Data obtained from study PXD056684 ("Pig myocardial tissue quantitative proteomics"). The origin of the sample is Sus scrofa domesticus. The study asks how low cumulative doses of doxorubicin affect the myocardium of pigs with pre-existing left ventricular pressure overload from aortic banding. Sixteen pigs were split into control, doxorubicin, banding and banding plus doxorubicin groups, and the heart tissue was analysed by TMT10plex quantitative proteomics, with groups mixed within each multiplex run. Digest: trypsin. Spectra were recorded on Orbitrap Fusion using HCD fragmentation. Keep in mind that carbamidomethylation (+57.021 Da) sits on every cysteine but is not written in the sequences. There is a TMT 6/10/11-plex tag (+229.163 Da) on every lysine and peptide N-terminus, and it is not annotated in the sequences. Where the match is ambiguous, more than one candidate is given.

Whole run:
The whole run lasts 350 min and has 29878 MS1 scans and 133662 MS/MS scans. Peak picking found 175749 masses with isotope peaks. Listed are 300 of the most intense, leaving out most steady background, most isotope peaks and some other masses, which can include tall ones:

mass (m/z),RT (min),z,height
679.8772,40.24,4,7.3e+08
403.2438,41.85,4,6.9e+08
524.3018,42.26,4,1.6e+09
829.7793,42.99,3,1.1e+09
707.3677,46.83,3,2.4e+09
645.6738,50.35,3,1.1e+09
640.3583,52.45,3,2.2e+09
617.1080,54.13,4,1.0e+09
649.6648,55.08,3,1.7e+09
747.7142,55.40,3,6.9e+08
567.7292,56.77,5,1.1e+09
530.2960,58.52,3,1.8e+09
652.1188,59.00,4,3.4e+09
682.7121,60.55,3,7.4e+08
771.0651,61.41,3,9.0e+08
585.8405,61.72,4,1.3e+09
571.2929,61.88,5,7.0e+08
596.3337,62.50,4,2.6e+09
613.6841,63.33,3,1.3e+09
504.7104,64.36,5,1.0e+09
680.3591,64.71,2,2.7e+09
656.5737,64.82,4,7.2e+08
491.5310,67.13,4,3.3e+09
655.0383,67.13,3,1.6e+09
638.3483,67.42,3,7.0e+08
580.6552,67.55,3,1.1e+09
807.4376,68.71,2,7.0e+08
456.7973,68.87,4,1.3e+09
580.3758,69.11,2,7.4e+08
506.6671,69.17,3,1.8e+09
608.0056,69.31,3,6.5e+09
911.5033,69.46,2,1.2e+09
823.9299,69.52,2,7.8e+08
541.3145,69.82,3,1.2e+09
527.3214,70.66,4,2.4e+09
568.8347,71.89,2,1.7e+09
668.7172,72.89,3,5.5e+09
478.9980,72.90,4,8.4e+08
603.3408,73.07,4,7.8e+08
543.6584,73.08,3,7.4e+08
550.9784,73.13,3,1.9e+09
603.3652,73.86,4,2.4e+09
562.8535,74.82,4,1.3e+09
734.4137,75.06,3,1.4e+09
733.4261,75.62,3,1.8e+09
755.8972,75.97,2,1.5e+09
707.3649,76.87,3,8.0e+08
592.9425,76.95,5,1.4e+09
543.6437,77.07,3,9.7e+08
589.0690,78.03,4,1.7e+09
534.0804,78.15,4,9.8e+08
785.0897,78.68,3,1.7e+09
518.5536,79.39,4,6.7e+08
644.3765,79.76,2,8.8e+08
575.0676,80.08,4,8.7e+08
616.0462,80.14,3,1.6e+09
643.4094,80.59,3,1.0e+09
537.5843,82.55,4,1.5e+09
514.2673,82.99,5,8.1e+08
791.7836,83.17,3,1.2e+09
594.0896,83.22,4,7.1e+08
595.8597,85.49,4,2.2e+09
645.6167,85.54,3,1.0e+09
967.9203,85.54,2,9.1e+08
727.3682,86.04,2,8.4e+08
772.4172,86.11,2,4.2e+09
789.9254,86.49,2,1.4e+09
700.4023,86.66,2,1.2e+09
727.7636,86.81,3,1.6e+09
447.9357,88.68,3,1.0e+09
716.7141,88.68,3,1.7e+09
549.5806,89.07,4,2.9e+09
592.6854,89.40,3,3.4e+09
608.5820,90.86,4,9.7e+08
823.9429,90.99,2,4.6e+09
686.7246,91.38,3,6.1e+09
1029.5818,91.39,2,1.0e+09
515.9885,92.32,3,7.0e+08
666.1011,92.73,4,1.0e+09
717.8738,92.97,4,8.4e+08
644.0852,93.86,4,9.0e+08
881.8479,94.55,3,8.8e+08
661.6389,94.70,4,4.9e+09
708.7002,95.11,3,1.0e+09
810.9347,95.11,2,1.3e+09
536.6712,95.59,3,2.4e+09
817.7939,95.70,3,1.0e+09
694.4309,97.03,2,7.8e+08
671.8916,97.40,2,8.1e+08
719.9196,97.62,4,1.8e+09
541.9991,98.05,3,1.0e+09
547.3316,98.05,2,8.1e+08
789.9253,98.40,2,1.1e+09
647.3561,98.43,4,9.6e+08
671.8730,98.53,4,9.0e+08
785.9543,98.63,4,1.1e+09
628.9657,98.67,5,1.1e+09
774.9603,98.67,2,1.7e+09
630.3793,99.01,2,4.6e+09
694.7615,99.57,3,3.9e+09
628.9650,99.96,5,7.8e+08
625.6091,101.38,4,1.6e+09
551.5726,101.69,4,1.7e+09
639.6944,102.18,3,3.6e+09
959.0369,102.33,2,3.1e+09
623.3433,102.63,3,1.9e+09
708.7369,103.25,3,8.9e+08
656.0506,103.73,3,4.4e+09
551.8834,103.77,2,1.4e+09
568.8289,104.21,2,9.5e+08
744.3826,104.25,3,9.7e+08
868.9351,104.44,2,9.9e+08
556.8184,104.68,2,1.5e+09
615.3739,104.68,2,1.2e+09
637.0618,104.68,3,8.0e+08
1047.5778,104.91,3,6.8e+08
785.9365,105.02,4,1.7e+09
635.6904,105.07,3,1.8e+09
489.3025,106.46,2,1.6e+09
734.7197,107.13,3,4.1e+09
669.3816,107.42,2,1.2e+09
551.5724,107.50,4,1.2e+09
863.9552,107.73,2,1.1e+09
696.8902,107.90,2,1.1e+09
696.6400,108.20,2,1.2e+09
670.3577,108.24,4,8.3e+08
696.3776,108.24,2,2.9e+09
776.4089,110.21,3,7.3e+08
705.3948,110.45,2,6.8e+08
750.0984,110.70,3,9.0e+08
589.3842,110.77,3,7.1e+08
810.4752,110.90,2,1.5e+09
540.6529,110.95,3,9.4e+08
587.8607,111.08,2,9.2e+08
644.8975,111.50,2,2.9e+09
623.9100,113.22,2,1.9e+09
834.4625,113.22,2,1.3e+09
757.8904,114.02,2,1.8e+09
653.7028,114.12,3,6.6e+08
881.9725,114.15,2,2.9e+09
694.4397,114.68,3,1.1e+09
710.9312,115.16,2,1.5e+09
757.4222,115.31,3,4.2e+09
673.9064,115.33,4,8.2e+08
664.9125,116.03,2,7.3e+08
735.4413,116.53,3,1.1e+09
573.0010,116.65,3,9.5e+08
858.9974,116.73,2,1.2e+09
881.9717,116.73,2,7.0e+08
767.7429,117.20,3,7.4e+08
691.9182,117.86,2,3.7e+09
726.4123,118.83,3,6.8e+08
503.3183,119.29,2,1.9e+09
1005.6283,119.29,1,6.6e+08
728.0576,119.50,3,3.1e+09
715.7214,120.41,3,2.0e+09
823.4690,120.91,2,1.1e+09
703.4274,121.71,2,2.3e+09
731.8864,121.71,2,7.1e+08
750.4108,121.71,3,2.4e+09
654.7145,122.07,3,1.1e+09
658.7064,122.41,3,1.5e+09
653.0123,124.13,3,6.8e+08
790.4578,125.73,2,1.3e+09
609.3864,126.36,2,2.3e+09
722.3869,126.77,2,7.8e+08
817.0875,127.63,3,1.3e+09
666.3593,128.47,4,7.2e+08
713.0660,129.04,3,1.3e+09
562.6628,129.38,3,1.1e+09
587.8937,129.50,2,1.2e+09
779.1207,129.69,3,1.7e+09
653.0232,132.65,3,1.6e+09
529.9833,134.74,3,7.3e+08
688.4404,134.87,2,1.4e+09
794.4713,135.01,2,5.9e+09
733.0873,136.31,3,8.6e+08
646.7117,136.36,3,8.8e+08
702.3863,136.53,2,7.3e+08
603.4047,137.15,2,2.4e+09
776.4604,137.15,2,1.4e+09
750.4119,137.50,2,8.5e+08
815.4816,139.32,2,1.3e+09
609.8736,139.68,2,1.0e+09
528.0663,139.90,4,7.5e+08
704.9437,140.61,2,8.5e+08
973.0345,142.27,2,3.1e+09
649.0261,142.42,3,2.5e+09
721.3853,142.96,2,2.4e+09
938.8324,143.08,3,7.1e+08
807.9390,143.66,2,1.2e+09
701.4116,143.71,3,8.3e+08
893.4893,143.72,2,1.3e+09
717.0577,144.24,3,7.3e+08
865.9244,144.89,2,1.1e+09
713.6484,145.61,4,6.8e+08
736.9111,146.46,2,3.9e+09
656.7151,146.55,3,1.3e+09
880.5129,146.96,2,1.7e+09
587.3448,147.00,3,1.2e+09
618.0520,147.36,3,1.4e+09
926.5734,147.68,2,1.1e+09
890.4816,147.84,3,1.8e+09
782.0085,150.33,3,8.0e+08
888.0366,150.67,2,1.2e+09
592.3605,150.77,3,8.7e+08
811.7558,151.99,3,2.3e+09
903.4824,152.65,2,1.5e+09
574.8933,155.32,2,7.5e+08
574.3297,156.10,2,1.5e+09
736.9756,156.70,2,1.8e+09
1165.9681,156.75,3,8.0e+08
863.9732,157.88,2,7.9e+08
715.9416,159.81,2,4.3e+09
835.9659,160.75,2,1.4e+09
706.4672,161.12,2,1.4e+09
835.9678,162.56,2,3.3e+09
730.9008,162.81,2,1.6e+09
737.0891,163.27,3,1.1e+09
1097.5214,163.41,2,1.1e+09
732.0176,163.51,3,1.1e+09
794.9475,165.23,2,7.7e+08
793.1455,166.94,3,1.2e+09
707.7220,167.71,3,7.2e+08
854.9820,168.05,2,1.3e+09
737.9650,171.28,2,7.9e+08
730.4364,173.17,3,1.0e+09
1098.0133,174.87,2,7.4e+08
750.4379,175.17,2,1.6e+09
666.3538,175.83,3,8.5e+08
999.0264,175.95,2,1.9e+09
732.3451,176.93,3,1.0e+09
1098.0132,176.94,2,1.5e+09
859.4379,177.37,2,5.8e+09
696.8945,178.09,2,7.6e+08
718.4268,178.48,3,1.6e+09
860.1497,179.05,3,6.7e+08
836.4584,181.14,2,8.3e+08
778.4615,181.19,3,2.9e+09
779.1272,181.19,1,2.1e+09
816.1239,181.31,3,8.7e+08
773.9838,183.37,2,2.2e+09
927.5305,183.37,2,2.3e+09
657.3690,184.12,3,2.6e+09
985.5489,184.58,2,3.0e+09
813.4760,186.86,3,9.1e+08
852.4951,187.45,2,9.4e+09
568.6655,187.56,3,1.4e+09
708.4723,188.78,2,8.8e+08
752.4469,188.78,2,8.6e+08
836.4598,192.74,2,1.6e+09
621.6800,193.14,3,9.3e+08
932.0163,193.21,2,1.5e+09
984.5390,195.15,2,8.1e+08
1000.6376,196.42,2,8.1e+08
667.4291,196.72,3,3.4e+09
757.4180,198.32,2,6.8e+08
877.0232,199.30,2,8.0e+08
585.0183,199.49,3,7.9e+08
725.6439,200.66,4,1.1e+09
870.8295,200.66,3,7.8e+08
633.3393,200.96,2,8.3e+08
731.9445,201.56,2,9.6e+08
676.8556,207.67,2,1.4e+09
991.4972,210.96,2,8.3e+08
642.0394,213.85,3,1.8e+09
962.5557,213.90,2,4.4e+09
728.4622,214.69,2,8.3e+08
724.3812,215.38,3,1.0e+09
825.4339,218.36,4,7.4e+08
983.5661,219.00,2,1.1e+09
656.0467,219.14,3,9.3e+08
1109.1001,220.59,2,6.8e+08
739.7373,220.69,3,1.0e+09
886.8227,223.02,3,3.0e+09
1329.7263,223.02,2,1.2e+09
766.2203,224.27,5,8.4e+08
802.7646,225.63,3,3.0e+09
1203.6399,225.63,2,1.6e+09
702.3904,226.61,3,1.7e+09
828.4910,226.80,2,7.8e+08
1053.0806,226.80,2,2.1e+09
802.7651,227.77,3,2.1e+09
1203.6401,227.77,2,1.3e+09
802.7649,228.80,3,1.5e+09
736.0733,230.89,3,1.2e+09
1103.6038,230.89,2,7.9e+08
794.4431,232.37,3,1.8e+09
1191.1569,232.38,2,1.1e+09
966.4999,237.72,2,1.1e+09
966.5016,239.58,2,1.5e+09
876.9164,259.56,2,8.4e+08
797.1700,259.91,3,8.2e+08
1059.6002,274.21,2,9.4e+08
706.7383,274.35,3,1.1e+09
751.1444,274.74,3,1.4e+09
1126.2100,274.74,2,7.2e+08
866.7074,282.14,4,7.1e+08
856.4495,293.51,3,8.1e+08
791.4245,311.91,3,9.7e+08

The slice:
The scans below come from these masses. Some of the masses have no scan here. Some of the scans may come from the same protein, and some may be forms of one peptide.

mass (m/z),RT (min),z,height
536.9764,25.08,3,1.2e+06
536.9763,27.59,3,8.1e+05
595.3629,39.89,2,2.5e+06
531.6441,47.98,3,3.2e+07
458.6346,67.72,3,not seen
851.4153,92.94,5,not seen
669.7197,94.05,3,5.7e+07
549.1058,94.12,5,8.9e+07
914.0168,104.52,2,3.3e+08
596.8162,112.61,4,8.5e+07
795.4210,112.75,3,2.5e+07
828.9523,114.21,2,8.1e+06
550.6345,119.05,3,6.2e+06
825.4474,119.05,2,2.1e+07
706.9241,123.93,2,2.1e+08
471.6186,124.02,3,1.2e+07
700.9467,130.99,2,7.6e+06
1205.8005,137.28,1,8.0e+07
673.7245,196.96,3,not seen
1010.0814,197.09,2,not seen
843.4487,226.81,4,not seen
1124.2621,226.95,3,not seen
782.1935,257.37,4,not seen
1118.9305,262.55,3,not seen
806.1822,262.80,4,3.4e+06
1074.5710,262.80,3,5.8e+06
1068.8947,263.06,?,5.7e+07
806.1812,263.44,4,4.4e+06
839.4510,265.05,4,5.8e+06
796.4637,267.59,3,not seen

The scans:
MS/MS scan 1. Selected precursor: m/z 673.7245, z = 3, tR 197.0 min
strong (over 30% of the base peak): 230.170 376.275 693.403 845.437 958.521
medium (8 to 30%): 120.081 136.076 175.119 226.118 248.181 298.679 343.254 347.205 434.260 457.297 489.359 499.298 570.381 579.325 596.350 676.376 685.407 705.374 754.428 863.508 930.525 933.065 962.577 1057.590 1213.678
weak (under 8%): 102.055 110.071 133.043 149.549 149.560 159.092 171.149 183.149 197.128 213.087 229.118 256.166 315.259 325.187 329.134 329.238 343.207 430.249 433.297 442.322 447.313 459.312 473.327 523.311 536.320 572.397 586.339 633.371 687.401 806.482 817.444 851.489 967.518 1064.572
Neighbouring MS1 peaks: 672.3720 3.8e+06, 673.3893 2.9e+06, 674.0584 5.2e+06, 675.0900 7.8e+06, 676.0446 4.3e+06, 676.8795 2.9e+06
Proposed sequence: VQLDCIVVGIPPPQVR (confidence 99%)
From: Myopalladin (MYPN, A0A8D0W447)
What each peak is: 693.403 -> y6; 845.437 -> b5; 230.170 -> cleaved tag; 958.521 -> b6; 685.407 -> b4; 863.508 -> y8; 596.350 -> y5; 175.119 -> y1; 1057.590 -> b7; 457.297 -> b2; 962.577 -> y9; 499.298 -> y4; 298.679 -> y5^2; 676.376 -> y6-17; 930.525 -> a6; 570.381 -> b3; 579.325 -> y5-17; 1213.678 -> b9; 226.118 -> internal-PQ; 347.205 -> y6^2; 817.444 -> a5; 329.238 -> b1; 133.043 -> imm(C(cam)); 229.118 -> internal-LD; 256.166 -> internal-VVG; 806.482 -> y7; 325.187 -> internal-PQV

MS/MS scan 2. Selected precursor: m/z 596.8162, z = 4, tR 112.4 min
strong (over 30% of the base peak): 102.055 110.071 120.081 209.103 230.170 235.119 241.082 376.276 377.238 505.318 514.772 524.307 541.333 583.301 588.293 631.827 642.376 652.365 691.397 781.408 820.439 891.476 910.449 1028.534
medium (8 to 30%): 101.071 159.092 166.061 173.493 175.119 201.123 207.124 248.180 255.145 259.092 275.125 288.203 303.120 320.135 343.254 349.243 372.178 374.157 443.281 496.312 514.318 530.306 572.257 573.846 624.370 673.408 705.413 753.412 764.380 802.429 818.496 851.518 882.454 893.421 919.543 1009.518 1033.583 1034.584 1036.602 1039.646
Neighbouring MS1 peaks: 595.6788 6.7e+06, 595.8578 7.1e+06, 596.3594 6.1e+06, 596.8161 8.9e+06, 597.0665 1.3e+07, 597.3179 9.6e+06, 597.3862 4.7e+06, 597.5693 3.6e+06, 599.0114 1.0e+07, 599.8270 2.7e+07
Proposed sequence: FFQEEVIPHHAEWEK (confidence 99%)
From: Long-chain specific acyl-CoA dehydrogenase, mitochondrial (ACADL, P79274)
What each peak is: 891.476 -> y5; 230.170 -> cleaved tag; 524.307 -> b2; 235.119 -> internal-PH; 910.449 -> b5; 376.276 -> y1; 377.238 -> b1; 652.365 -> b3; 781.408 -> b4; 514.772 -> y6^2; 820.439 -> y4; 110.071 -> imm(H); 1028.534 -> y6; 691.397 -> y3; 505.318 -> y2; 631.827 -> y8^2; 102.055 -> imm(E); 120.081 -> imm(F); 583.301 -> y7^2; 241.082 -> internal-EE-18; 209.103 -> internal-HA; 372.178 -> internal-PHH; 496.312 -> a2; 1009.518 -> b6; 159.092 -> imm(W); 207.124 -> internal-PH-28; 275.125 -> internal-HH; 753.412 -> a4; 349.243 -> a1; 882.454 -> a5; 624.370 -> a3; 764.380 -> b4-17; 893.421 -> b5-17; 259.092 -> internal-EE; 572.257 -> internal-PHHAE; 101.071 -> imm(Q); 802.429 -> y11^2

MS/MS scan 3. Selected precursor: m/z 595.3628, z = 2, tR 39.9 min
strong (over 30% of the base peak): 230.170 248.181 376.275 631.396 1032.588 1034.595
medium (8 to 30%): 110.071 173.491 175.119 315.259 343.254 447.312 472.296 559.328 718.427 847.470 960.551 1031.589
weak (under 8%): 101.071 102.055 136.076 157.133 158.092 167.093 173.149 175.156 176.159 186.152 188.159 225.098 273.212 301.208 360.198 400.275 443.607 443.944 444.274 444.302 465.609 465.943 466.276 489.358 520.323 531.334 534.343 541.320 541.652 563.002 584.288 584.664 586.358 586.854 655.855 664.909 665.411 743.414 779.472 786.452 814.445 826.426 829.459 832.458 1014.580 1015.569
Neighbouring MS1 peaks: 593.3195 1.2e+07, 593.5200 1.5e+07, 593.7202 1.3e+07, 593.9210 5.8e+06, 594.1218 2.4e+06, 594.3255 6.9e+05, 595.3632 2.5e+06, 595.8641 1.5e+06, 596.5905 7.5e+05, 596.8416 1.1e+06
Proposed sequence: LESPSAK (confidence 90%)
From: Long-chain specific acyl-CoA dehydrogenase, mitochondrial (ACADL, P79274)
What each peak is: 230.170 -> cleaved tag; 631.396 -> y4; 376.275 -> y1; 472.296 -> b2; 718.427 -> y5; 559.328 -> b3; 343.254 -> b1; 847.470 -> y6; 315.259 -> a1; 447.312 -> y2; 102.055 -> imm(E); 531.334 -> a3; 829.459 -> y6-18; 743.414 -> b5; 444.302 -> a2; 541.320 -> b3-18; 586.854 -> prec-17^2; 586.358 -> prec-18^2; 786.452 -> a6; 814.445 -> b6; 534.343 -> y3

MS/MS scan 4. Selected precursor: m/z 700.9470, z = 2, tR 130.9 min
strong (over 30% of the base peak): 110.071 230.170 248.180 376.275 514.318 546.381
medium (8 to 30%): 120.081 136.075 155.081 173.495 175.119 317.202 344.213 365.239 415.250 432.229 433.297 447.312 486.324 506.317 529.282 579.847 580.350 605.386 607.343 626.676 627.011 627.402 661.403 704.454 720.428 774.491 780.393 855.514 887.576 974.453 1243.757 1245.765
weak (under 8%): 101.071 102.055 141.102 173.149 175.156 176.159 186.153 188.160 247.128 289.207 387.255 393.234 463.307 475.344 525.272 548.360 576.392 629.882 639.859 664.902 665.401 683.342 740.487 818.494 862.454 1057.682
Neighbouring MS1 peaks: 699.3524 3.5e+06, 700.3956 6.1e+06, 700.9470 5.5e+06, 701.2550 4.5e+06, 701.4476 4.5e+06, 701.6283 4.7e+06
Proposed sequence: NAVILDLGK (confidence 99%)
From: Myopalladin (MYPN, A0A8D0W447)
What each peak is: 230.170 -> cleaved tag; 376.275 -> y1; 514.318 -> b3; 546.381 -> y3; 415.250 -> b2; 855.514 -> b6; 627.402 -> b4; 344.213 -> b1; 774.491 -> y5; 433.297 -> y2; 661.403 -> y4; 887.576 -> y6; 486.324 -> a3; 1057.682 -> y8; 387.255 -> a2; 740.487 -> b5

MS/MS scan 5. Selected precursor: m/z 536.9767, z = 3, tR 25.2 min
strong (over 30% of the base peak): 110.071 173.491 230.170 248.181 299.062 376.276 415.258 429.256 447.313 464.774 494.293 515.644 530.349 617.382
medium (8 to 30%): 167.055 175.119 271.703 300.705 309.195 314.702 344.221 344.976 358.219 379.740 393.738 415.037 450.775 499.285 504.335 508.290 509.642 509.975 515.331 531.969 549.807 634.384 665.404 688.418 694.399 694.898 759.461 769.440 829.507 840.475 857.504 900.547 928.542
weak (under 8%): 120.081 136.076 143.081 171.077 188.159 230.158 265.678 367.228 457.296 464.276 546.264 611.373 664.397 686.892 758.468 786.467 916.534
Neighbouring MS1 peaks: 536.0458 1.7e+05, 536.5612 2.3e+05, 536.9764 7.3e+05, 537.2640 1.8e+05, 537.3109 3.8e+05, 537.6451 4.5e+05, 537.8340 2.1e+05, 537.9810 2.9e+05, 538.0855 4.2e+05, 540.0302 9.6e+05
Proposed sequence: RLESAAASM(ox)AK (confidence 99%)
From: Long-chain specific acyl-CoA dehydrogenase, mitochondrial (ACADL, P79274)
What each peak is: 515.644 -> prec-64^3; 230.170 -> cleaved tag; 447.313 -> y2; 376.276 -> y1; 429.256 -> b6^2; 617.382 -> y4-64; 530.349 -> y3-64; 464.774 -> b7^2; 393.738 -> b5^2; 688.418 -> y5-64; 857.504 -> b6; 314.702 -> b3^2; 508.290 -> b8^2; 769.440 -> b5-17; 358.219 -> b4^2; 900.547 -> a7; 928.542 -> b7; 840.475 -> b6-17; 829.507 -> a6; 499.285 -> b8-18^2; 759.461 -> y6-64; 758.468 -> a5; 786.467 -> b5; 611.373 -> b3-17

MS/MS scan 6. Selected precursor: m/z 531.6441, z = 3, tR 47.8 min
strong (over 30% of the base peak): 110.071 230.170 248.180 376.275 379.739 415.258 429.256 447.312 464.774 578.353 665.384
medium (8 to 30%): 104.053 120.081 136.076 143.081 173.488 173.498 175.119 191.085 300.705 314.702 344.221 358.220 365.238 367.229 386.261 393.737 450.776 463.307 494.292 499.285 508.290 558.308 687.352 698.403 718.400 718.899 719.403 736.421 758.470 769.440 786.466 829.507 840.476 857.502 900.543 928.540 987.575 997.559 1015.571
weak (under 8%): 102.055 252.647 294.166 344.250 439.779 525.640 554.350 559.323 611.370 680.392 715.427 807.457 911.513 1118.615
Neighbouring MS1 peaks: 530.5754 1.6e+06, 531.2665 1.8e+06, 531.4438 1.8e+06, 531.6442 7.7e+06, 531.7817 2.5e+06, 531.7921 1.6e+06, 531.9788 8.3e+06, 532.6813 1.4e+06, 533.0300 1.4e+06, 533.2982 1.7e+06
Against scan 5, the neutral mass is about 16.00 Da lighter. Shared peaks include scan 5's b5^2, b6, b6^2, b7, b7^2, b8^2, y1 and y2.
Proposed sequence: RLESAAASMAK (confidence 99%)
From: Long-chain specific acyl-CoA dehydrogenase, mitochondrial (ACADL, P79274)
What each peak is: 447.312 -> y2; 376.275 -> y1; 230.170 -> cleaved tag; 665.384 -> y4; 429.256 -> b6^2; 578.353 -> y3; 464.774 -> b7^2; 508.290 -> b8^2; 393.737 -> b5^2; 857.502 -> b6; 769.440 -> b5-17; 786.466 -> b5; 736.421 -> y5; 499.285 -> b8-18^2; 829.507 -> a6; 1015.571 -> b8; 900.543 -> a7; 314.702 -> b3^2; 143.081 -> internal-AA; 698.403 -> b4-17; 840.476 -> b6-17; 987.575 -> a8; 104.053 -> imm(M); 358.220 -> b4^2; 758.470 -> a5; 928.540 -> b7; 997.559 -> b8-18; 611.370 -> b3-17; 102.055 -> imm(E); 807.457 -> y6; 715.427 -> b4; 525.640 -> prec-18^3; 911.513 -> b7-17

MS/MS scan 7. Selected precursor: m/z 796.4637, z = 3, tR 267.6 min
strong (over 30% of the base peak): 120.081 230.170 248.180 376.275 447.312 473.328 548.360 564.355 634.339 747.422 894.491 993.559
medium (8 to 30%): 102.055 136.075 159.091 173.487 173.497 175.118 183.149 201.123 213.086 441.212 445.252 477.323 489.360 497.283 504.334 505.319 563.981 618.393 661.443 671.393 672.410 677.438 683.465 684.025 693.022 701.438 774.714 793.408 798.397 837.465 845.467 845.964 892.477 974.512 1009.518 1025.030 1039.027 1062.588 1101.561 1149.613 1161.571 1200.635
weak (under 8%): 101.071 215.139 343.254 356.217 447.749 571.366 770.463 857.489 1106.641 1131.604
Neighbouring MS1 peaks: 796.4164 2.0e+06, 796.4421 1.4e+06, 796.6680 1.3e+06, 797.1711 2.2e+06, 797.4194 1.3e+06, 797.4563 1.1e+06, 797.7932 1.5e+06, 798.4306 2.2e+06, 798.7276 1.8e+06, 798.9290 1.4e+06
Proposed sequence: EVLTANDEVIGQVLSTLK (confidence 90%)
From: ATPase H+ transporting accessory protein 1 (ATP6AP1, A0A4X1T765)
What each peak is: 376.275 -> y1; 230.170 -> cleaved tag; 677.438 -> y4; 489.360 -> y2; 672.410 -> b4; 1101.561 -> b8; 102.055 -> imm(E); 1200.635 -> b9; 571.366 -> b3; 101.071 -> imm(Q); 857.489 -> b6

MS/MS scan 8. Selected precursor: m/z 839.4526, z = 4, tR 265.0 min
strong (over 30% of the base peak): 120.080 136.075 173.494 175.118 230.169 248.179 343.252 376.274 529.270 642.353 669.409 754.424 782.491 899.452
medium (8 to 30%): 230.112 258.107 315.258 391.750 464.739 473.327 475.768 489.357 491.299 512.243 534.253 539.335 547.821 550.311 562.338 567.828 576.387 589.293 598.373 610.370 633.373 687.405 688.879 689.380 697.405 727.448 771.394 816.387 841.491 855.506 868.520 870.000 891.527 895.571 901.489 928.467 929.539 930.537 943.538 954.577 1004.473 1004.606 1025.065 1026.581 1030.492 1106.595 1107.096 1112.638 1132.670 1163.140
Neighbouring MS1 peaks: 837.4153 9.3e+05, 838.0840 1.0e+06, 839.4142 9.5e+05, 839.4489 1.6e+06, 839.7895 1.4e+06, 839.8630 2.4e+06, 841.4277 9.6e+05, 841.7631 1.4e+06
Proposed sequence: LPASALLGEENKGFYYLMQELPQER (confidence 99%)
From: Long-chain specific acyl-CoA dehydrogenase, mitochondrial (ACADL, P79274)
What each peak is: 230.169 -> cleaved tag; 669.409 -> b5; 529.270 -> y4; 782.491 -> b6; 343.252 -> b1; 136.075 -> imm(Y); 120.080 -> imm(F); 175.118 -> y1; 642.353 -> y5; 899.452 -> y7; 1030.492 -> y8; 1025.065 -> b15^2; 771.394 -> y6; 943.538 -> b14^2; 1107.096 -> b16^2 M+1; 512.243 -> y4-17; 315.258 -> a1; 895.571 -> b7; 841.491 -> b12^2; 870.000 -> b13^2; 598.373 -> b4; 1163.140 -> b17^2; 1106.595 -> b16^2; 230.112 -> internal-ASA

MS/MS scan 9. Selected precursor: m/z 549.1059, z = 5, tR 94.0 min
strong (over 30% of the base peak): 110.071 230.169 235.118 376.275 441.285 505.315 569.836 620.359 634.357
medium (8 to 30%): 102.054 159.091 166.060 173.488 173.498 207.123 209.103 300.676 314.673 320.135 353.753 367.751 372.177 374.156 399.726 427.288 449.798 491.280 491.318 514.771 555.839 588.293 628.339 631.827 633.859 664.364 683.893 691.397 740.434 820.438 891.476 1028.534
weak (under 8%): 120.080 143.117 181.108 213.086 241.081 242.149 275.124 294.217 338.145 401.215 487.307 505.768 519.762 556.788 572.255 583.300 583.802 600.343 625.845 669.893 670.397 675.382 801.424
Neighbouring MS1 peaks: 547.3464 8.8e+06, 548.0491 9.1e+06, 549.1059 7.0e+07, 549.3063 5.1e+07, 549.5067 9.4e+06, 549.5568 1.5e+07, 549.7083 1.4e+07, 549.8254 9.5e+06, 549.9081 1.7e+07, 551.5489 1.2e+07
Compared with scan 2, this peptide measures about 357.26 Da heavier. The peaks in common include that scan's y2, y3, y4, y5, y6, y6^2, y7^2 and y8^2.
Proposed sequence: KFFQEEVIPHHAEWEK (confidence 99%)
From: Long-chain specific acyl-CoA dehydrogenase, mitochondrial (ACADL, P79274)
What each peak is: 634.357 -> b6^2; 505.315 -> y2; 569.836 -> b5^2; 110.071 -> imm(H); 376.275 -> y1; 235.118 -> internal-PH; 441.285 -> b3^2; 230.169 -> cleaved tag; 891.476 -> y5; 367.751 -> b2^2; 514.771 -> y6^2; 691.397 -> y3; 683.893 -> b7^2; 820.438 -> y4; 159.091 -> imm(W); 209.103 -> internal-HA; 102.054 -> imm(E); 372.177 -> internal-PHH; 1028.534 -> y6; 631.827 -> y8^2; 740.434 -> b8^2; 207.123 -> internal-PH-28; 320.135 -> internal-HAE-18; 625.845 -> b6-17^2; 275.124 -> internal-HH; 294.217 -> b1^2; 120.080 -> imm(F); 181.108 -> internal-HA-28; 487.307 -> y2-18; 675.382 -> b7-17^2; 583.802 -> y7^2 M+1; 338.145 -> internal-HAE; 583.300 -> y7^2; 572.255 -> internal-PHHAE; 505.768 -> y6-18^2
Likely also present: GFGHIGIAVPDVHGACK/4 at m/z 549.06, with 491.280 -> b3; 628.339 -> b4; 664.364 -> y4; 801.424 -> y5

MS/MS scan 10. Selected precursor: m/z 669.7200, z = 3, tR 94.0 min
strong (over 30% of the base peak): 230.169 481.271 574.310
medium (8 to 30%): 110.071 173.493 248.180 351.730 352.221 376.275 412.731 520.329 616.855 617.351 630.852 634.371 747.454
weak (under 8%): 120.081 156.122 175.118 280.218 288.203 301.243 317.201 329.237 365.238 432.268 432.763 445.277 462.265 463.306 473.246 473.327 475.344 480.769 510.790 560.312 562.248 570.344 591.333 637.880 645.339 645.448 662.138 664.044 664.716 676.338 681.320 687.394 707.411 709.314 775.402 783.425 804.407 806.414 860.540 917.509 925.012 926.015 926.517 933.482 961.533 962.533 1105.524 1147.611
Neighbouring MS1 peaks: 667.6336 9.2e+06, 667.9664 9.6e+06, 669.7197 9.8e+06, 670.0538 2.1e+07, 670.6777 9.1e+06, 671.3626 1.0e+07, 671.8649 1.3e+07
Proposed sequence: KDGSDWILNGSK (confidence 99%)
From: Long-chain specific acyl-CoA dehydrogenase, mitochondrial (ACADL, P79274)
What each peak is: 481.271 -> b5^2; 230.169 -> cleaved tag; 574.310 -> b6^2; 634.371 -> y4; 376.275 -> y1; 747.454 -> y5; 520.329 -> y3; 630.852 -> b7^2; 351.730 -> b2^2; 962.533 -> b5 M+1; 687.394 -> b8^2; 463.306 -> y2; 961.533 -> b5; 1147.611 -> b6; 664.044 -> prec-17^3; 860.540 -> y6

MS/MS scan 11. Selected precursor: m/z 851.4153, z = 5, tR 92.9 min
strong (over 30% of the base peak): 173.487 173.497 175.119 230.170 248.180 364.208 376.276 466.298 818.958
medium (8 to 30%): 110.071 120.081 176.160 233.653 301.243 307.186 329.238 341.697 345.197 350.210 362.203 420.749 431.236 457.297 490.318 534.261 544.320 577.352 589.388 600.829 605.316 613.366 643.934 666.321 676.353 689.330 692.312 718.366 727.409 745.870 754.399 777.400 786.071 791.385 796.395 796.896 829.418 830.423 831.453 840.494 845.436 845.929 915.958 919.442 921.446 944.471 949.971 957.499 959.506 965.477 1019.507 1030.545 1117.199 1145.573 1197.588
Proposed sequence: VHFNLPEDDKGSEASSEGGM(ox)VTINQTRPDSFQER via the M+1 peak (confidence 80%); alternatively VHFNLP(ox)EDDKGSEASSEGGMVTINQTRPDSFQER via the M+1 peak (confidence 10%)
Too few site-determining ions to place the modification firmly.
From: Myopalladin (MYPN, A0A8D0W447)
What each peak is (top candidate): 364.208 -> b4^2; 230.170 -> cleaved tag; 466.298 -> b2; 175.119 -> y1; 666.321 -> y5; 796.896 -> y13^2 M+1; 329.238 -> b1; 120.081 -> imm(F); 796.395 -> y13^2; 845.929 -> y14^2; 727.409 -> b4; 840.494 -> b5; 301.243 -> a1; 689.330 -> y11^2; 613.366 -> b3; 307.186 -> b3^2; 110.071 -> imm(H); 233.653 -> b2^2; 420.749 -> b5^2; 745.870 -> y12^2; 921.446 -> b22^3; 919.442 -> y15^2

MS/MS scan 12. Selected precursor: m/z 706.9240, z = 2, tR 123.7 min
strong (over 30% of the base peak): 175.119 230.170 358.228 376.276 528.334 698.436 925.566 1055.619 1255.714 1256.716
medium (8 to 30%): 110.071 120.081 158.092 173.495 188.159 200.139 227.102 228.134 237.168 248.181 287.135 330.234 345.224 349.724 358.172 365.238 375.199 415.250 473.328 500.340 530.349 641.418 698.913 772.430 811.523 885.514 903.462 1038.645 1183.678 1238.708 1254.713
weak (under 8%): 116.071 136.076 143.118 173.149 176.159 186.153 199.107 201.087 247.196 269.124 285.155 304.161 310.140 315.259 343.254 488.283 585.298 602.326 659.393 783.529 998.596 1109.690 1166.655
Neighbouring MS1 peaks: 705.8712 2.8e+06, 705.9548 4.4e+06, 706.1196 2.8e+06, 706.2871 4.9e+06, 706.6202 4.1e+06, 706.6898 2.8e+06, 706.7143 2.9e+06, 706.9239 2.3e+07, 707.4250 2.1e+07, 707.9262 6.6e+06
Proposed sequence: QGLLGINIAER (confidence 99%)
From: Long-chain specific acyl-CoA dehydrogenase, mitochondrial (ACADL, P79274)
What each peak is: 230.170 -> cleaved tag; 175.119 -> y1; 698.436 -> b5; 925.566 -> b7; 1055.619 -> y10; 358.228 -> b1; 528.334 -> b3; 641.418 -> b4; 772.430 -> y7; 330.234 -> a1; 885.514 -> y8; 811.523 -> b6; 415.250 -> b2; 500.340 -> a3; 358.172 -> y3-17; 1038.645 -> b8; 158.092 -> y1-17; 228.134 -> internal-IN; 375.199 -> y3; 287.135 -> y2-17; 200.139 -> internal-IN-28; 783.529 -> a6; 998.596 -> y9; 602.326 -> y5; 201.087 -> internal-AE; 1109.690 -> b9; 585.298 -> y5-17; 285.155 -> internal-GIN; 488.283 -> y4; 304.161 -> y2

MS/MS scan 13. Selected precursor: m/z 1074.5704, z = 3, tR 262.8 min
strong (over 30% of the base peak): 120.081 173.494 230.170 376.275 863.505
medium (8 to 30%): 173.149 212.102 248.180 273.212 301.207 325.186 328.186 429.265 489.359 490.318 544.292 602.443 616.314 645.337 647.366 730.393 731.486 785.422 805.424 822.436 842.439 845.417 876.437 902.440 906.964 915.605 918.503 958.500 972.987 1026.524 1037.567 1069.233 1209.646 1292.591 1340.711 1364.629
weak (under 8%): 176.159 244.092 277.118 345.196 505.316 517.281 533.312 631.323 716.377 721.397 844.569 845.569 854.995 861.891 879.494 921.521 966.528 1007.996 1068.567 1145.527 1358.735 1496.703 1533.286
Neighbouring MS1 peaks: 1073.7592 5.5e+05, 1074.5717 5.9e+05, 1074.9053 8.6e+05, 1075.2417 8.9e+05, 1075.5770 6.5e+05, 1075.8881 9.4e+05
Proposed sequence: AQDTAELFFEDVRLPASALLGEENK (confidence 99%)
From: Long-chain specific acyl-CoA dehydrogenase, mitochondrial (ACADL, P79274)
What each peak is: 230.170 -> cleaved tag; 863.505 -> y14^2; 376.275 -> y1; 120.081 -> imm(F); 544.292 -> b3; 845.417 -> b6; 805.424 -> y5; 730.393 -> y4-18; 301.207 -> b1; 876.437 -> b13^2; 918.503 -> y6; 972.987 -> b15-17^2; 490.318 -> y2; 958.500 -> b7; 273.212 -> a1; 429.265 -> b2; 1340.711 -> y11-17; 645.337 -> b4; 244.092 -> internal-QD; 716.377 -> b5; 1068.567 -> prec-18^3; 277.118 -> internal-FE; 1496.703 -> b11; 854.995 -> y14-17^2

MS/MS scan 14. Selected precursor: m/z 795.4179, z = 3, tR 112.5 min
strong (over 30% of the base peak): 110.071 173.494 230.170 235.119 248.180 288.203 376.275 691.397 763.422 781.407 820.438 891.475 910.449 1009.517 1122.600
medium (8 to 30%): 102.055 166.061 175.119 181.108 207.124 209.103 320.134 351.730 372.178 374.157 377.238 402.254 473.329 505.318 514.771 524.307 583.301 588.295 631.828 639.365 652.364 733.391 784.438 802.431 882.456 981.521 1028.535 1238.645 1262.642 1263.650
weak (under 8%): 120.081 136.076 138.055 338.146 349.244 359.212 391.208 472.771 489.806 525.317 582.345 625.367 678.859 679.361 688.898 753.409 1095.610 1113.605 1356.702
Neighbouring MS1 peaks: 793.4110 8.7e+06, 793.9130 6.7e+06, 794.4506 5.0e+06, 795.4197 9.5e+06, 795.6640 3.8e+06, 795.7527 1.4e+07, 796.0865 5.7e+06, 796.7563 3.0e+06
Same neutral mass as scan 2, in a different charge state and at about the same time. Shared peaks include scan 2's y3, y4, y5, y6, y6^2, y7^2, y8^2 and y11^2.
Proposed sequence: FFQEEVIPHHAEWEK (confidence 99%)
From: Long-chain specific acyl-CoA dehydrogenase, mitochondrial (ACADL, P79274)
What each peak is: 230.170 -> cleaved tag; 910.449 -> b5; 1009.517 -> b6; 891.475 -> y5; 110.071 -> imm(H); 376.275 -> y1; 1122.600 -> b7; 820.438 -> y4; 691.397 -> y3; 235.119 -> internal-PH; 781.407 -> b4; 1028.535 -> y6; 514.771 -> y6^2; 505.318 -> y2; 207.124 -> internal-PH-28; 209.103 -> internal-HA; 652.364 -> b3; 377.238 -> b1; 524.307 -> b2; 631.828 -> y8^2; 882.456 -> a5; 372.178 -> internal-PHH; 981.521 -> a6; 1263.650 -> y8 M+1; 181.108 -> internal-HA-28; 802.431 -> y11^2; 320.134 -> internal-HAE-18; 583.301 -> y7^2; 102.055 -> imm(E); 1262.642 -> y8; 349.244 -> a1; 753.409 -> a4; 120.081 -> imm(F); 679.361 -> y9-18^2; 338.146 -> internal-HAE; 1356.702 -> b9; 678.859 -> b9^2

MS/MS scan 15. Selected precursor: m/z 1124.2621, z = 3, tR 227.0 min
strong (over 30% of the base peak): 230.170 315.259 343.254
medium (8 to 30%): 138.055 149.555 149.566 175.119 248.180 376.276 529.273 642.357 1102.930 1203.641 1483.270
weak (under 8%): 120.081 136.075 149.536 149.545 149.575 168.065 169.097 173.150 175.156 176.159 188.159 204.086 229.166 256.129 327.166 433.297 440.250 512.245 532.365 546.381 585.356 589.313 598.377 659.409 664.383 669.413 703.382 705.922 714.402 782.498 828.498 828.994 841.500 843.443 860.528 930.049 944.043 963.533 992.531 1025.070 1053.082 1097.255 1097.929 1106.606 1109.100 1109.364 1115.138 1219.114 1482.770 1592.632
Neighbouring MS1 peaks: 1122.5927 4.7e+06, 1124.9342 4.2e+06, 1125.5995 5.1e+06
Against scan 8, the neutral mass is about 15.98 Da heavier. The peaks in common include that scan's b5, b6, b12^2, b15^2, b16^2, y1, y4 and y5.
Proposed sequence: LPASALLGEENKGFYYLM(ox)QELPQER (confidence 90%)
From: Long-chain specific acyl-CoA dehydrogenase, mitochondrial (ACADL, P79274)
What each peak is: 230.170 -> cleaved tag; 343.254 -> b1; 315.259 -> a1; 1102.930 -> prec-64^3; 529.273 -> y4; 175.119 -> y1; 642.357 -> y5; 120.081 -> imm(F); 669.413 -> b5; 782.498 -> b6; 1106.606 -> b16^2; 327.166 -> internal-PASA; 256.129 -> internal-PAS; 841.500 -> b12^2; 1025.070 -> b15^2; 512.245 -> y4-17; 440.250 -> internal-PASAL; 136.075 -> imm(Y); 598.377 -> b4

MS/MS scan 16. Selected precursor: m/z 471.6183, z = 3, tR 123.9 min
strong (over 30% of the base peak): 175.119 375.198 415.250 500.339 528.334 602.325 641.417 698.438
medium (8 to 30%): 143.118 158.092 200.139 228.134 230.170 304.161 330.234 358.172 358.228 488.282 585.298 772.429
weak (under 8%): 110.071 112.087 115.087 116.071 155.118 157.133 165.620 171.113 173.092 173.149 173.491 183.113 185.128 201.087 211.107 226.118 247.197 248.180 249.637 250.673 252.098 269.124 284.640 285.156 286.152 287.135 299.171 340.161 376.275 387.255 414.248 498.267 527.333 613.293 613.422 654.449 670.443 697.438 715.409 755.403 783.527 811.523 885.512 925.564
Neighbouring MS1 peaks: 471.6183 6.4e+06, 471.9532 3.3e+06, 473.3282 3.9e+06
Same neutral mass as scan 12, at another charge and at about the same time. Recurring here: that scan's b7, y1, y2, y3, y4, y5, y7 and y8.
Proposed sequence: QGLLGINIAER (confidence 99%)
From: Long-chain specific acyl-CoA dehydrogenase, mitochondrial (ACADL, P79274)
What each peak is: 528.334 -> b3; 415.250 -> b2; 698.438 -> b5; 500.339 -> a3; 602.325 -> y5; 175.119 -> y1; 375.198 -> y3; 641.417 -> b4; 358.228 -> b1; 200.139 -> internal-IN-28; 772.429 -> y7; 143.118 -> internal-GL-28; 488.282 -> y4; 230.170 -> cleaved tag; 585.298 -> y5-17; 228.134 -> internal-IN; 358.172 -> y3-17; 158.092 -> y1-17; 304.161 -> y2; 330.234 -> a1; 613.422 -> a4; 173.092 -> internal-AE-28; 285.156 -> internal-GIN; 201.087 -> internal-AE; 287.135 -> y2-17; 755.403 -> y7-17; 715.409 -> y6; 387.255 -> a2; 299.171 -> internal-NIA; 925.564 -> b7; 811.523 -> b6; 171.113 -> internal-GL; 783.527 -> a6; 885.512 -> y8; 670.443 -> a5; 286.152 -> y2-18; 157.133 -> internal-IA-28; 112.087 -> imm(R-17); 185.128 -> internal-IA

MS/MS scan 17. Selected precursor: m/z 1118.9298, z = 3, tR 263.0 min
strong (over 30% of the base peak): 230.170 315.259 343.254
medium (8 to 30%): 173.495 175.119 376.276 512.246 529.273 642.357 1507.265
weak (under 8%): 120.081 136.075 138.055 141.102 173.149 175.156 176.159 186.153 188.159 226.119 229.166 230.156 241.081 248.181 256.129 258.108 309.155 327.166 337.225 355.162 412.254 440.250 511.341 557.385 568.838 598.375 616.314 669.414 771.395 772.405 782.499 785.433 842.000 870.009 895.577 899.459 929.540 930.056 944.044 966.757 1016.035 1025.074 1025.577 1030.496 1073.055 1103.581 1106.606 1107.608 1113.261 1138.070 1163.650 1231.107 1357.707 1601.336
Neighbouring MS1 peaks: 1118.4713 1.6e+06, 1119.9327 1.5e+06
The same neutral mass as scan 8, in a different charge state, but 2 min earlier. Recurring here: that scan's b15^2, b16^2, y1, y4, y5, y6, y7 and y8.
Proposed sequence: LPASALLGEENKGFYYLMQELPQER (confidence 99%)
From: Long-chain specific acyl-CoA dehydrogenase, mitochondrial (ACADL, P79274)
What each peak is: 230.170 -> cleaved tag; 343.254 -> b1; 315.259 -> a1; 529.273 -> y4; 175.119 -> y1; 642.357 -> y5; 512.246 -> y4-17; 782.499 -> b6; 226.119 -> internal-PQ; 598.375 -> b4; 327.166 -> internal-PASA; 440.250 -> internal-PASAL; 669.414 -> b5; 899.459 -> y7; 1025.577 -> b15^2 M+1; 1016.035 -> y14^2; 1030.496 -> y8; 256.129 -> internal-PAS; 136.075 -> imm(Y); 870.009 -> b13^2; 120.081 -> imm(F); 895.577 -> b7; 1025.074 -> b15^2; 258.108 -> internal-QE; 1113.261 -> prec-17^3; 355.162 -> internal-PQE; 511.341 -> b3; 771.395 -> y6; 1073.055 -> y15^2; 1106.606 -> b16^2

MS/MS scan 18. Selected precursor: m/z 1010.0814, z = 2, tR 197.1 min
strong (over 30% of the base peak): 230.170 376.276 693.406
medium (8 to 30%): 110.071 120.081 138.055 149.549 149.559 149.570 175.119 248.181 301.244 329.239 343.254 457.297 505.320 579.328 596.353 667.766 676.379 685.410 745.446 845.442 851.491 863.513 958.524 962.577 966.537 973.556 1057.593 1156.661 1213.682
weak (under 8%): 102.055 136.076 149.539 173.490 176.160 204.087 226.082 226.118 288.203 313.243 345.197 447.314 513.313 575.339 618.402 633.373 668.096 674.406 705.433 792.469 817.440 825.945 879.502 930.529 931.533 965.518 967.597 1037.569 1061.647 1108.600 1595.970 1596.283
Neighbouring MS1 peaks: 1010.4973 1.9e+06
The same neutral mass as scan 1, at another charge and at about the same time. The peaks in common include that scan's b6, b7, b9, y1, y5, y6, y8 and y9.
Proposed sequence: VQLDCIVVGIPPPQVR (confidence 99%)
From: Myopalladin (MYPN, A0A8D0W447)
What each peak is: 230.170 -> cleaved tag; 693.406 -> y6; 175.119 -> y1; 329.239 -> b1; 685.410 -> b4; 457.297 -> b2; 301.244 -> a1; 845.442 -> b5; 676.379 -> y6-17; 863.513 -> y8; 1213.682 -> b9; 1057.593 -> b7; 958.524 -> b6; 596.353 -> y5; 1156.661 -> b8; 962.577 -> y9; 579.328 -> y5-17; 1061.647 -> y10; 930.529 -> a6; 817.440 -> a5

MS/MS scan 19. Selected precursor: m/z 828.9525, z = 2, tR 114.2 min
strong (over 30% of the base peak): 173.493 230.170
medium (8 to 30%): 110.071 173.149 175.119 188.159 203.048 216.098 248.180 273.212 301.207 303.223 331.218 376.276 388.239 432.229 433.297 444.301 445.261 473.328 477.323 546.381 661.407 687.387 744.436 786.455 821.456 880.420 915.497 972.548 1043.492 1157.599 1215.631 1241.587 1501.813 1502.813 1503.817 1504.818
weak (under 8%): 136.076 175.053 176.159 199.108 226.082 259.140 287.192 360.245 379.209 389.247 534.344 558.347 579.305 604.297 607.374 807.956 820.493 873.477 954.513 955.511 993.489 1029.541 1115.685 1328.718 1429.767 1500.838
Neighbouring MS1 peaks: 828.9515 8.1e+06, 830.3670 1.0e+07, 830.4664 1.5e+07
Proposed sequence: SDAGWYTLSAK (confidence 90%)
From: Myopalladin (MYPN, A0A8D0W447)
What each peak is: 230.170 -> cleaved tag; 376.276 -> y1; 432.229 -> b2; 534.344 -> y3; 136.076 -> imm(Y)

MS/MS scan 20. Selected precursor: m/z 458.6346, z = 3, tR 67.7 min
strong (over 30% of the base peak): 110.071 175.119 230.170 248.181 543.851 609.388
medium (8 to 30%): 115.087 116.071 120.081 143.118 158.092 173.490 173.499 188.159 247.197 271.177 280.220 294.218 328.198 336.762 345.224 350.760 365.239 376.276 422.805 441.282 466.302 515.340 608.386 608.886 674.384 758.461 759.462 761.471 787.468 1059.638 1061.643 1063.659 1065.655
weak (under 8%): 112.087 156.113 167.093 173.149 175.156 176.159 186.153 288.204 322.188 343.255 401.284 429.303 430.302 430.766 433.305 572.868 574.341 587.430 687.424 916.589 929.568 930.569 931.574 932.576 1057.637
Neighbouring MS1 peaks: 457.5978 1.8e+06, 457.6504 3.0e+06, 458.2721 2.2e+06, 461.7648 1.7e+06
Proposed sequence: KLTDIGIR (confidence 99%)
From: Long-chain specific acyl-CoA dehydrogenase, mitochondrial (ACADL, P79274)
What each peak is: 230.170 -> cleaved tag; 175.119 -> y1; 543.851 -> b6^2; 158.092 -> y1-17; 294.218 -> b1^2; 515.340 -> b5^2; 787.468 -> y7; 345.224 -> y3; 328.198 -> y3-17; 271.177 -> y2-17; 350.760 -> b2^2; 441.282 -> y4-17; 674.384 -> y6; 916.589 -> b4; 401.284 -> b3^2; 112.087 -> imm(R-17); 288.204 -> y2; 587.430 -> b1

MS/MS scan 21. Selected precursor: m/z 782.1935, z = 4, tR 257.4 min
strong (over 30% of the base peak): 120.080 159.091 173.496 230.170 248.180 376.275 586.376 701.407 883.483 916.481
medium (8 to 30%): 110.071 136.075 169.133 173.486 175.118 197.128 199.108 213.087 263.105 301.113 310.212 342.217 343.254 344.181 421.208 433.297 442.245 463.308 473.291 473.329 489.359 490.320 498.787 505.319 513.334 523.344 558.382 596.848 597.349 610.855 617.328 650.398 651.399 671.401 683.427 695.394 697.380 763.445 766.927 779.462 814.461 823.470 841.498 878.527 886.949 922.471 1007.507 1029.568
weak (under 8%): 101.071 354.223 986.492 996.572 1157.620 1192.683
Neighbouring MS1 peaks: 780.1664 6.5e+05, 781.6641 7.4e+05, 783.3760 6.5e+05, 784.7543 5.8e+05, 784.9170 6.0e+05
Proposed sequence: VSGLPPPELTWLLN(deam)GQPVLPDASHK via the M+1 peak (confidence 65%); alternatively VSGLPPPELTWLLNGQPVLPDASHK via the M+2 peak (confidence 25%)
The extra dalton could be deamidation or an isotope peak.
From: Myopalladin (MYPN, A0A8D0W447)
What each peak is (top candidate): 376.275 -> y1; 586.376 -> b4; 230.170 -> cleaved tag; 883.483 -> y6; 159.091 -> imm(W); 473.291 -> b3; 442.245 -> y6^2; 421.208 -> internal-PPPE; 597.349 -> y9^2 M+1; 596.848 -> y9^2; 513.334 -> y2; 344.181 -> internal-ELT; 671.401 -> y4; 310.212 -> internal-PVL; 110.071 -> imm(H); 558.382 -> a4; 683.427 -> b5; 498.787 -> y7^2; 301.113 -> internal-N(deam)GQ; 101.071 -> imm(Q); 996.572 -> y7; 1192.683 -> y9

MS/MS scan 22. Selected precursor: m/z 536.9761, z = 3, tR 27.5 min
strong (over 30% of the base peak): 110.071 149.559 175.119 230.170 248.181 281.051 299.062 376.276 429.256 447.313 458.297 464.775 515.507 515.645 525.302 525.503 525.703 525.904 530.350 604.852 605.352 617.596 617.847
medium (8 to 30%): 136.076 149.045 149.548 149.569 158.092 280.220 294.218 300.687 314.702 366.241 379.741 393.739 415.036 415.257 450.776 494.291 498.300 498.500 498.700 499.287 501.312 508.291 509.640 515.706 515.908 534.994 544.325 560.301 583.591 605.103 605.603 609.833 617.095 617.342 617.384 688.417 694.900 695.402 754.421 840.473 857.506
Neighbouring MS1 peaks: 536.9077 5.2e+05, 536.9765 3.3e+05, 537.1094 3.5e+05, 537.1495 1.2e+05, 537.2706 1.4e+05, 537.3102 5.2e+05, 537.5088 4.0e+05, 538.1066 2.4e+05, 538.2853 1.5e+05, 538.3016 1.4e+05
The same precursor as scan 5, but 2 min later. Recurring here: that scan's b3^2, b5^2, b6, b6^2, b7^2, b8^2, y1 and y2.
Proposed sequence: RLESAAASM(ox)AK (confidence 99%)
From: Long-chain specific acyl-CoA dehydrogenase, mitochondrial (ACADL, P79274)
What each peak is: 230.170 -> cleaved tag; 447.313 -> y2; 376.276 -> y1; 515.645 -> prec-64^3; 429.256 -> b6^2; 464.775 -> b7^2; 530.350 -> y3-64; 393.739 -> b5^2; 857.506 -> b6; 617.384 -> y4-64; 688.417 -> y5-64; 508.291 -> b8^2; 499.287 -> b8-18^2; 314.702 -> b3^2; 840.473 -> b6-17

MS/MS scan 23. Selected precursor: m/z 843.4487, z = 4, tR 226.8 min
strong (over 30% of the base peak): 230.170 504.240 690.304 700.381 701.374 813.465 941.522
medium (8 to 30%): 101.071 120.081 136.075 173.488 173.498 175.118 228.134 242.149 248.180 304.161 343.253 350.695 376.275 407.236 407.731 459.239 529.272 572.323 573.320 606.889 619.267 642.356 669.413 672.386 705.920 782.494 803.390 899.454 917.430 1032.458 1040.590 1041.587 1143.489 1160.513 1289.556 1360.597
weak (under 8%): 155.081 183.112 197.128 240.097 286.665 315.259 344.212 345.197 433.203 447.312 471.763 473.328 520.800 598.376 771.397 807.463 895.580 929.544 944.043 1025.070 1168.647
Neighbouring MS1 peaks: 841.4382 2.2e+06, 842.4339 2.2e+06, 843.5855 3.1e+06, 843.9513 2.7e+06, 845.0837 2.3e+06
The same neutral mass as scan 15, at another charge and at about the same time. Recurring here: scan 15's b1, b4, b5, b6, b15^2, y1, y4 and y5.
Proposed sequence: LPASALLGEENKGFYYLM(ox)QELPQER (confidence 99%)
From: Long-chain specific acyl-CoA dehydrogenase, mitochondrial (ACADL, P79274)
What each peak is: 230.170 -> cleaved tag; 304.161 -> y2; 175.118 -> y1; 529.272 -> y4; 782.494 -> b6; 669.413 -> b5; 136.075 -> imm(Y); 343.253 -> b1; 101.071 -> imm(Q); 120.081 -> imm(F); 899.454 -> y7; 642.356 -> y5; 315.259 -> a1; 598.376 -> b4; 1025.070 -> b15^2; 771.397 -> y6; 895.580 -> b7
Likely also present: NDLQLQVQAEQDNLADAEER/3 at m/z 843.42, with 433.203 -> y3; 459.239 -> b2; 504.240 -> y4; 572.323 -> b3; 619.267 -> y5; 690.304 -> y6; 700.381 -> b4; 803.390 -> y7; 813.465 -> b5; 917.430 -> y8; 941.522 -> b6; 1032.458 -> y9; 1040.590 -> b7; 1160.513 -> y10; 1168.647 -> b8; 1289.556 -> y11; 1360.597 -> y12

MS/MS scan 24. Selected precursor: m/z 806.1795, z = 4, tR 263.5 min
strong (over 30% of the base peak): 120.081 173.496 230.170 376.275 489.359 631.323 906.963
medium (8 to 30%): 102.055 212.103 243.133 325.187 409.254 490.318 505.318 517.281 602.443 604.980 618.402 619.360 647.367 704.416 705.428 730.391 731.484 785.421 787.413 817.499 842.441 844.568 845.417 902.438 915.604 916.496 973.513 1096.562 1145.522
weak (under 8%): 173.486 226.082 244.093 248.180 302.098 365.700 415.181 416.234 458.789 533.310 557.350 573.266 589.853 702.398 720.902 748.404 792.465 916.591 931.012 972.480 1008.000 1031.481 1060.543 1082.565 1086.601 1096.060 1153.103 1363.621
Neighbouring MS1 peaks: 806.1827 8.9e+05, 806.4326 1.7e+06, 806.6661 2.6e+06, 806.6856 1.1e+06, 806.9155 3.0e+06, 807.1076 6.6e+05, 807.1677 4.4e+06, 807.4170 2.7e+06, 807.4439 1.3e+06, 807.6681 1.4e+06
Same neutral mass as scan 13, in a different charge state. The peaks in common include that scan's b6, y1 and y2.
Proposed sequence: AQDTAELFFEDVRLPASALLGEENK (confidence 90%)
From: Long-chain specific acyl-CoA dehydrogenase, mitochondrial (ACADL, P79274)
What each peak is: 376.275 -> y1; 120.081 -> imm(F); 230.170 -> cleaved tag; 730.391 -> y4-18; 787.413 -> y5-18; 845.417 -> b6; 1096.562 -> b18^2 M+1; 490.318 -> y2; 102.055 -> imm(E); 619.360 -> y3; 1060.543 -> b17^2; 1096.060 -> b18^2; 365.700 -> y4-18^2; 748.404 -> y4

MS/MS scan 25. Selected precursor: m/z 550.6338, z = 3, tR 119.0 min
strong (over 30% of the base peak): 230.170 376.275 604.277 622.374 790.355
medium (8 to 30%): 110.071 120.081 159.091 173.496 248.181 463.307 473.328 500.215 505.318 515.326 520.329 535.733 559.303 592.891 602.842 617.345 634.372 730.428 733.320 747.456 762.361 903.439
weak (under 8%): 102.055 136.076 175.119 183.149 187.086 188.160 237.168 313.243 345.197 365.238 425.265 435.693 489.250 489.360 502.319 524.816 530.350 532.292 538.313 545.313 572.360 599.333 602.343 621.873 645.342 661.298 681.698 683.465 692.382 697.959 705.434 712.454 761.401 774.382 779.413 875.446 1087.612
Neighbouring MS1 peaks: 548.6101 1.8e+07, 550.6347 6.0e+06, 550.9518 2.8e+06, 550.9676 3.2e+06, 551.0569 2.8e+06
Against scan 10, the neutral mass is about 357.26 Da lighter. Recurring here: scan 10's y1, y2, y3, y4 and y5. Moved by the same mass: that scan's b5 to 604.277 (b4 here), b6 to 790.355 (b5 here).
Proposed sequence: DGSDWILNGSK (confidence 99%)
From: Long-chain specific acyl-CoA dehydrogenase, mitochondrial (ACADL, P79274)
What each peak is: 604.277 -> b4; 230.170 -> cleaved tag; 376.275 -> y1; 790.355 -> b5; 634.372 -> y4; 520.329 -> y3; 159.091 -> imm(W); 762.361 -> a5; 903.439 -> b6; 617.345 -> y4-17; 463.307 -> y2; 747.456 -> y5; 730.428 -> y5-17; 345.197 -> b1; 502.319 -> y3-18; 875.446 -> a6; 489.250 -> b3

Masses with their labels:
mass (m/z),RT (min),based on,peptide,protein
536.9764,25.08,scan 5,RLESAAASM(ox)AK,ACADL
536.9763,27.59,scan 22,RLESAAASM(ox)AK,ACADL
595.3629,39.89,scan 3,LESPSAK,ACADL
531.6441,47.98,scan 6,RLESAAASMAK,ACADL
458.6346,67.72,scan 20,KLTDIGIR,ACADL
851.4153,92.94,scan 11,VHFNLPEDDKGSEASSEGGM(ox)VTINQTRPDSFQER via the M+1 peak (site uncertain),MYPN
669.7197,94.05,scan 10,KDGSDWILNGSK,ACADL
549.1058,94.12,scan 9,KFFQEEVIPHHAEWEK,ACADL
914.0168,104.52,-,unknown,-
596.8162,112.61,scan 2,FFQEEVIPHHAEWEK,ACADL
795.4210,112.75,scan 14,FFQEEVIPHHAEWEK,ACADL
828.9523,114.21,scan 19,SDAGWYTLSAK,MYPN
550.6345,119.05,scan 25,DGSDWILNGSK,ACADL
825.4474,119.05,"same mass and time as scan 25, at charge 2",DGSDWILNGSK,ACADL
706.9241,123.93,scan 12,QGLLGINIAER,ACADL
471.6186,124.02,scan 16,QGLLGINIAER,ACADL
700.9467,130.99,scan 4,NAVILDLGK,MYPN
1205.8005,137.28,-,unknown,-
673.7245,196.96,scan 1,VQLDCIVVGIPPPQVR,MYPN
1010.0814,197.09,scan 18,VQLDCIVVGIPPPQVR,MYPN
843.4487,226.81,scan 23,LPASALLGEENKGFYYLM(ox)QELPQER,ACADL
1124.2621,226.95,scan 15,LPASALLGEENKGFYYLM(ox)QELPQER,ACADL
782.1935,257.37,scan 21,VSGLPPPELTWLLN(deam)GQPVLPDASHK via the M+1 peak (uncertain),MYPN
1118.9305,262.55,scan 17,LPASALLGEENKGFYYLMQELPQER,ACADL
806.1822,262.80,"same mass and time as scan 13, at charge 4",AQDTAELFFEDVRLPASALLGEENK,ACADL
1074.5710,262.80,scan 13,AQDTAELFFEDVRLPASALLGEENK,ACADL
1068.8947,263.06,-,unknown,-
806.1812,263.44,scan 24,AQDTAELFFEDVRLPASALLGEENK,ACADL
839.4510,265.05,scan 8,LPASALLGEENKGFYYLMQELPQER,ACADL
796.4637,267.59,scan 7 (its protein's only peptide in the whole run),EVLTANDEVIGQVLSTLK,ATP6AP1 (rests on one peptide)

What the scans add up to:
- Scans 1, 4, 11, 18, 19 and 21: 5 peptides of Myopalladin (MYPN, A0A8D0W447). These scans cover residues 286-301, 598-631, 881-889, 1096-1120 and 1239-1249 of its 1320 residues.
- Scans 2, 3, 5, 6, 8, 9, 10, 12, 13, 14, 15, 16, 17, 20, 22, 23, 24 and 25: 10 peptides of Long-chain specific acyl-CoA dehydrogenase, mitochondrial (ACADL, P79274). These scans cover residues 36-50, 66-81, 96-106, 190-201, 255-292 and 359-369 of its 430 residues.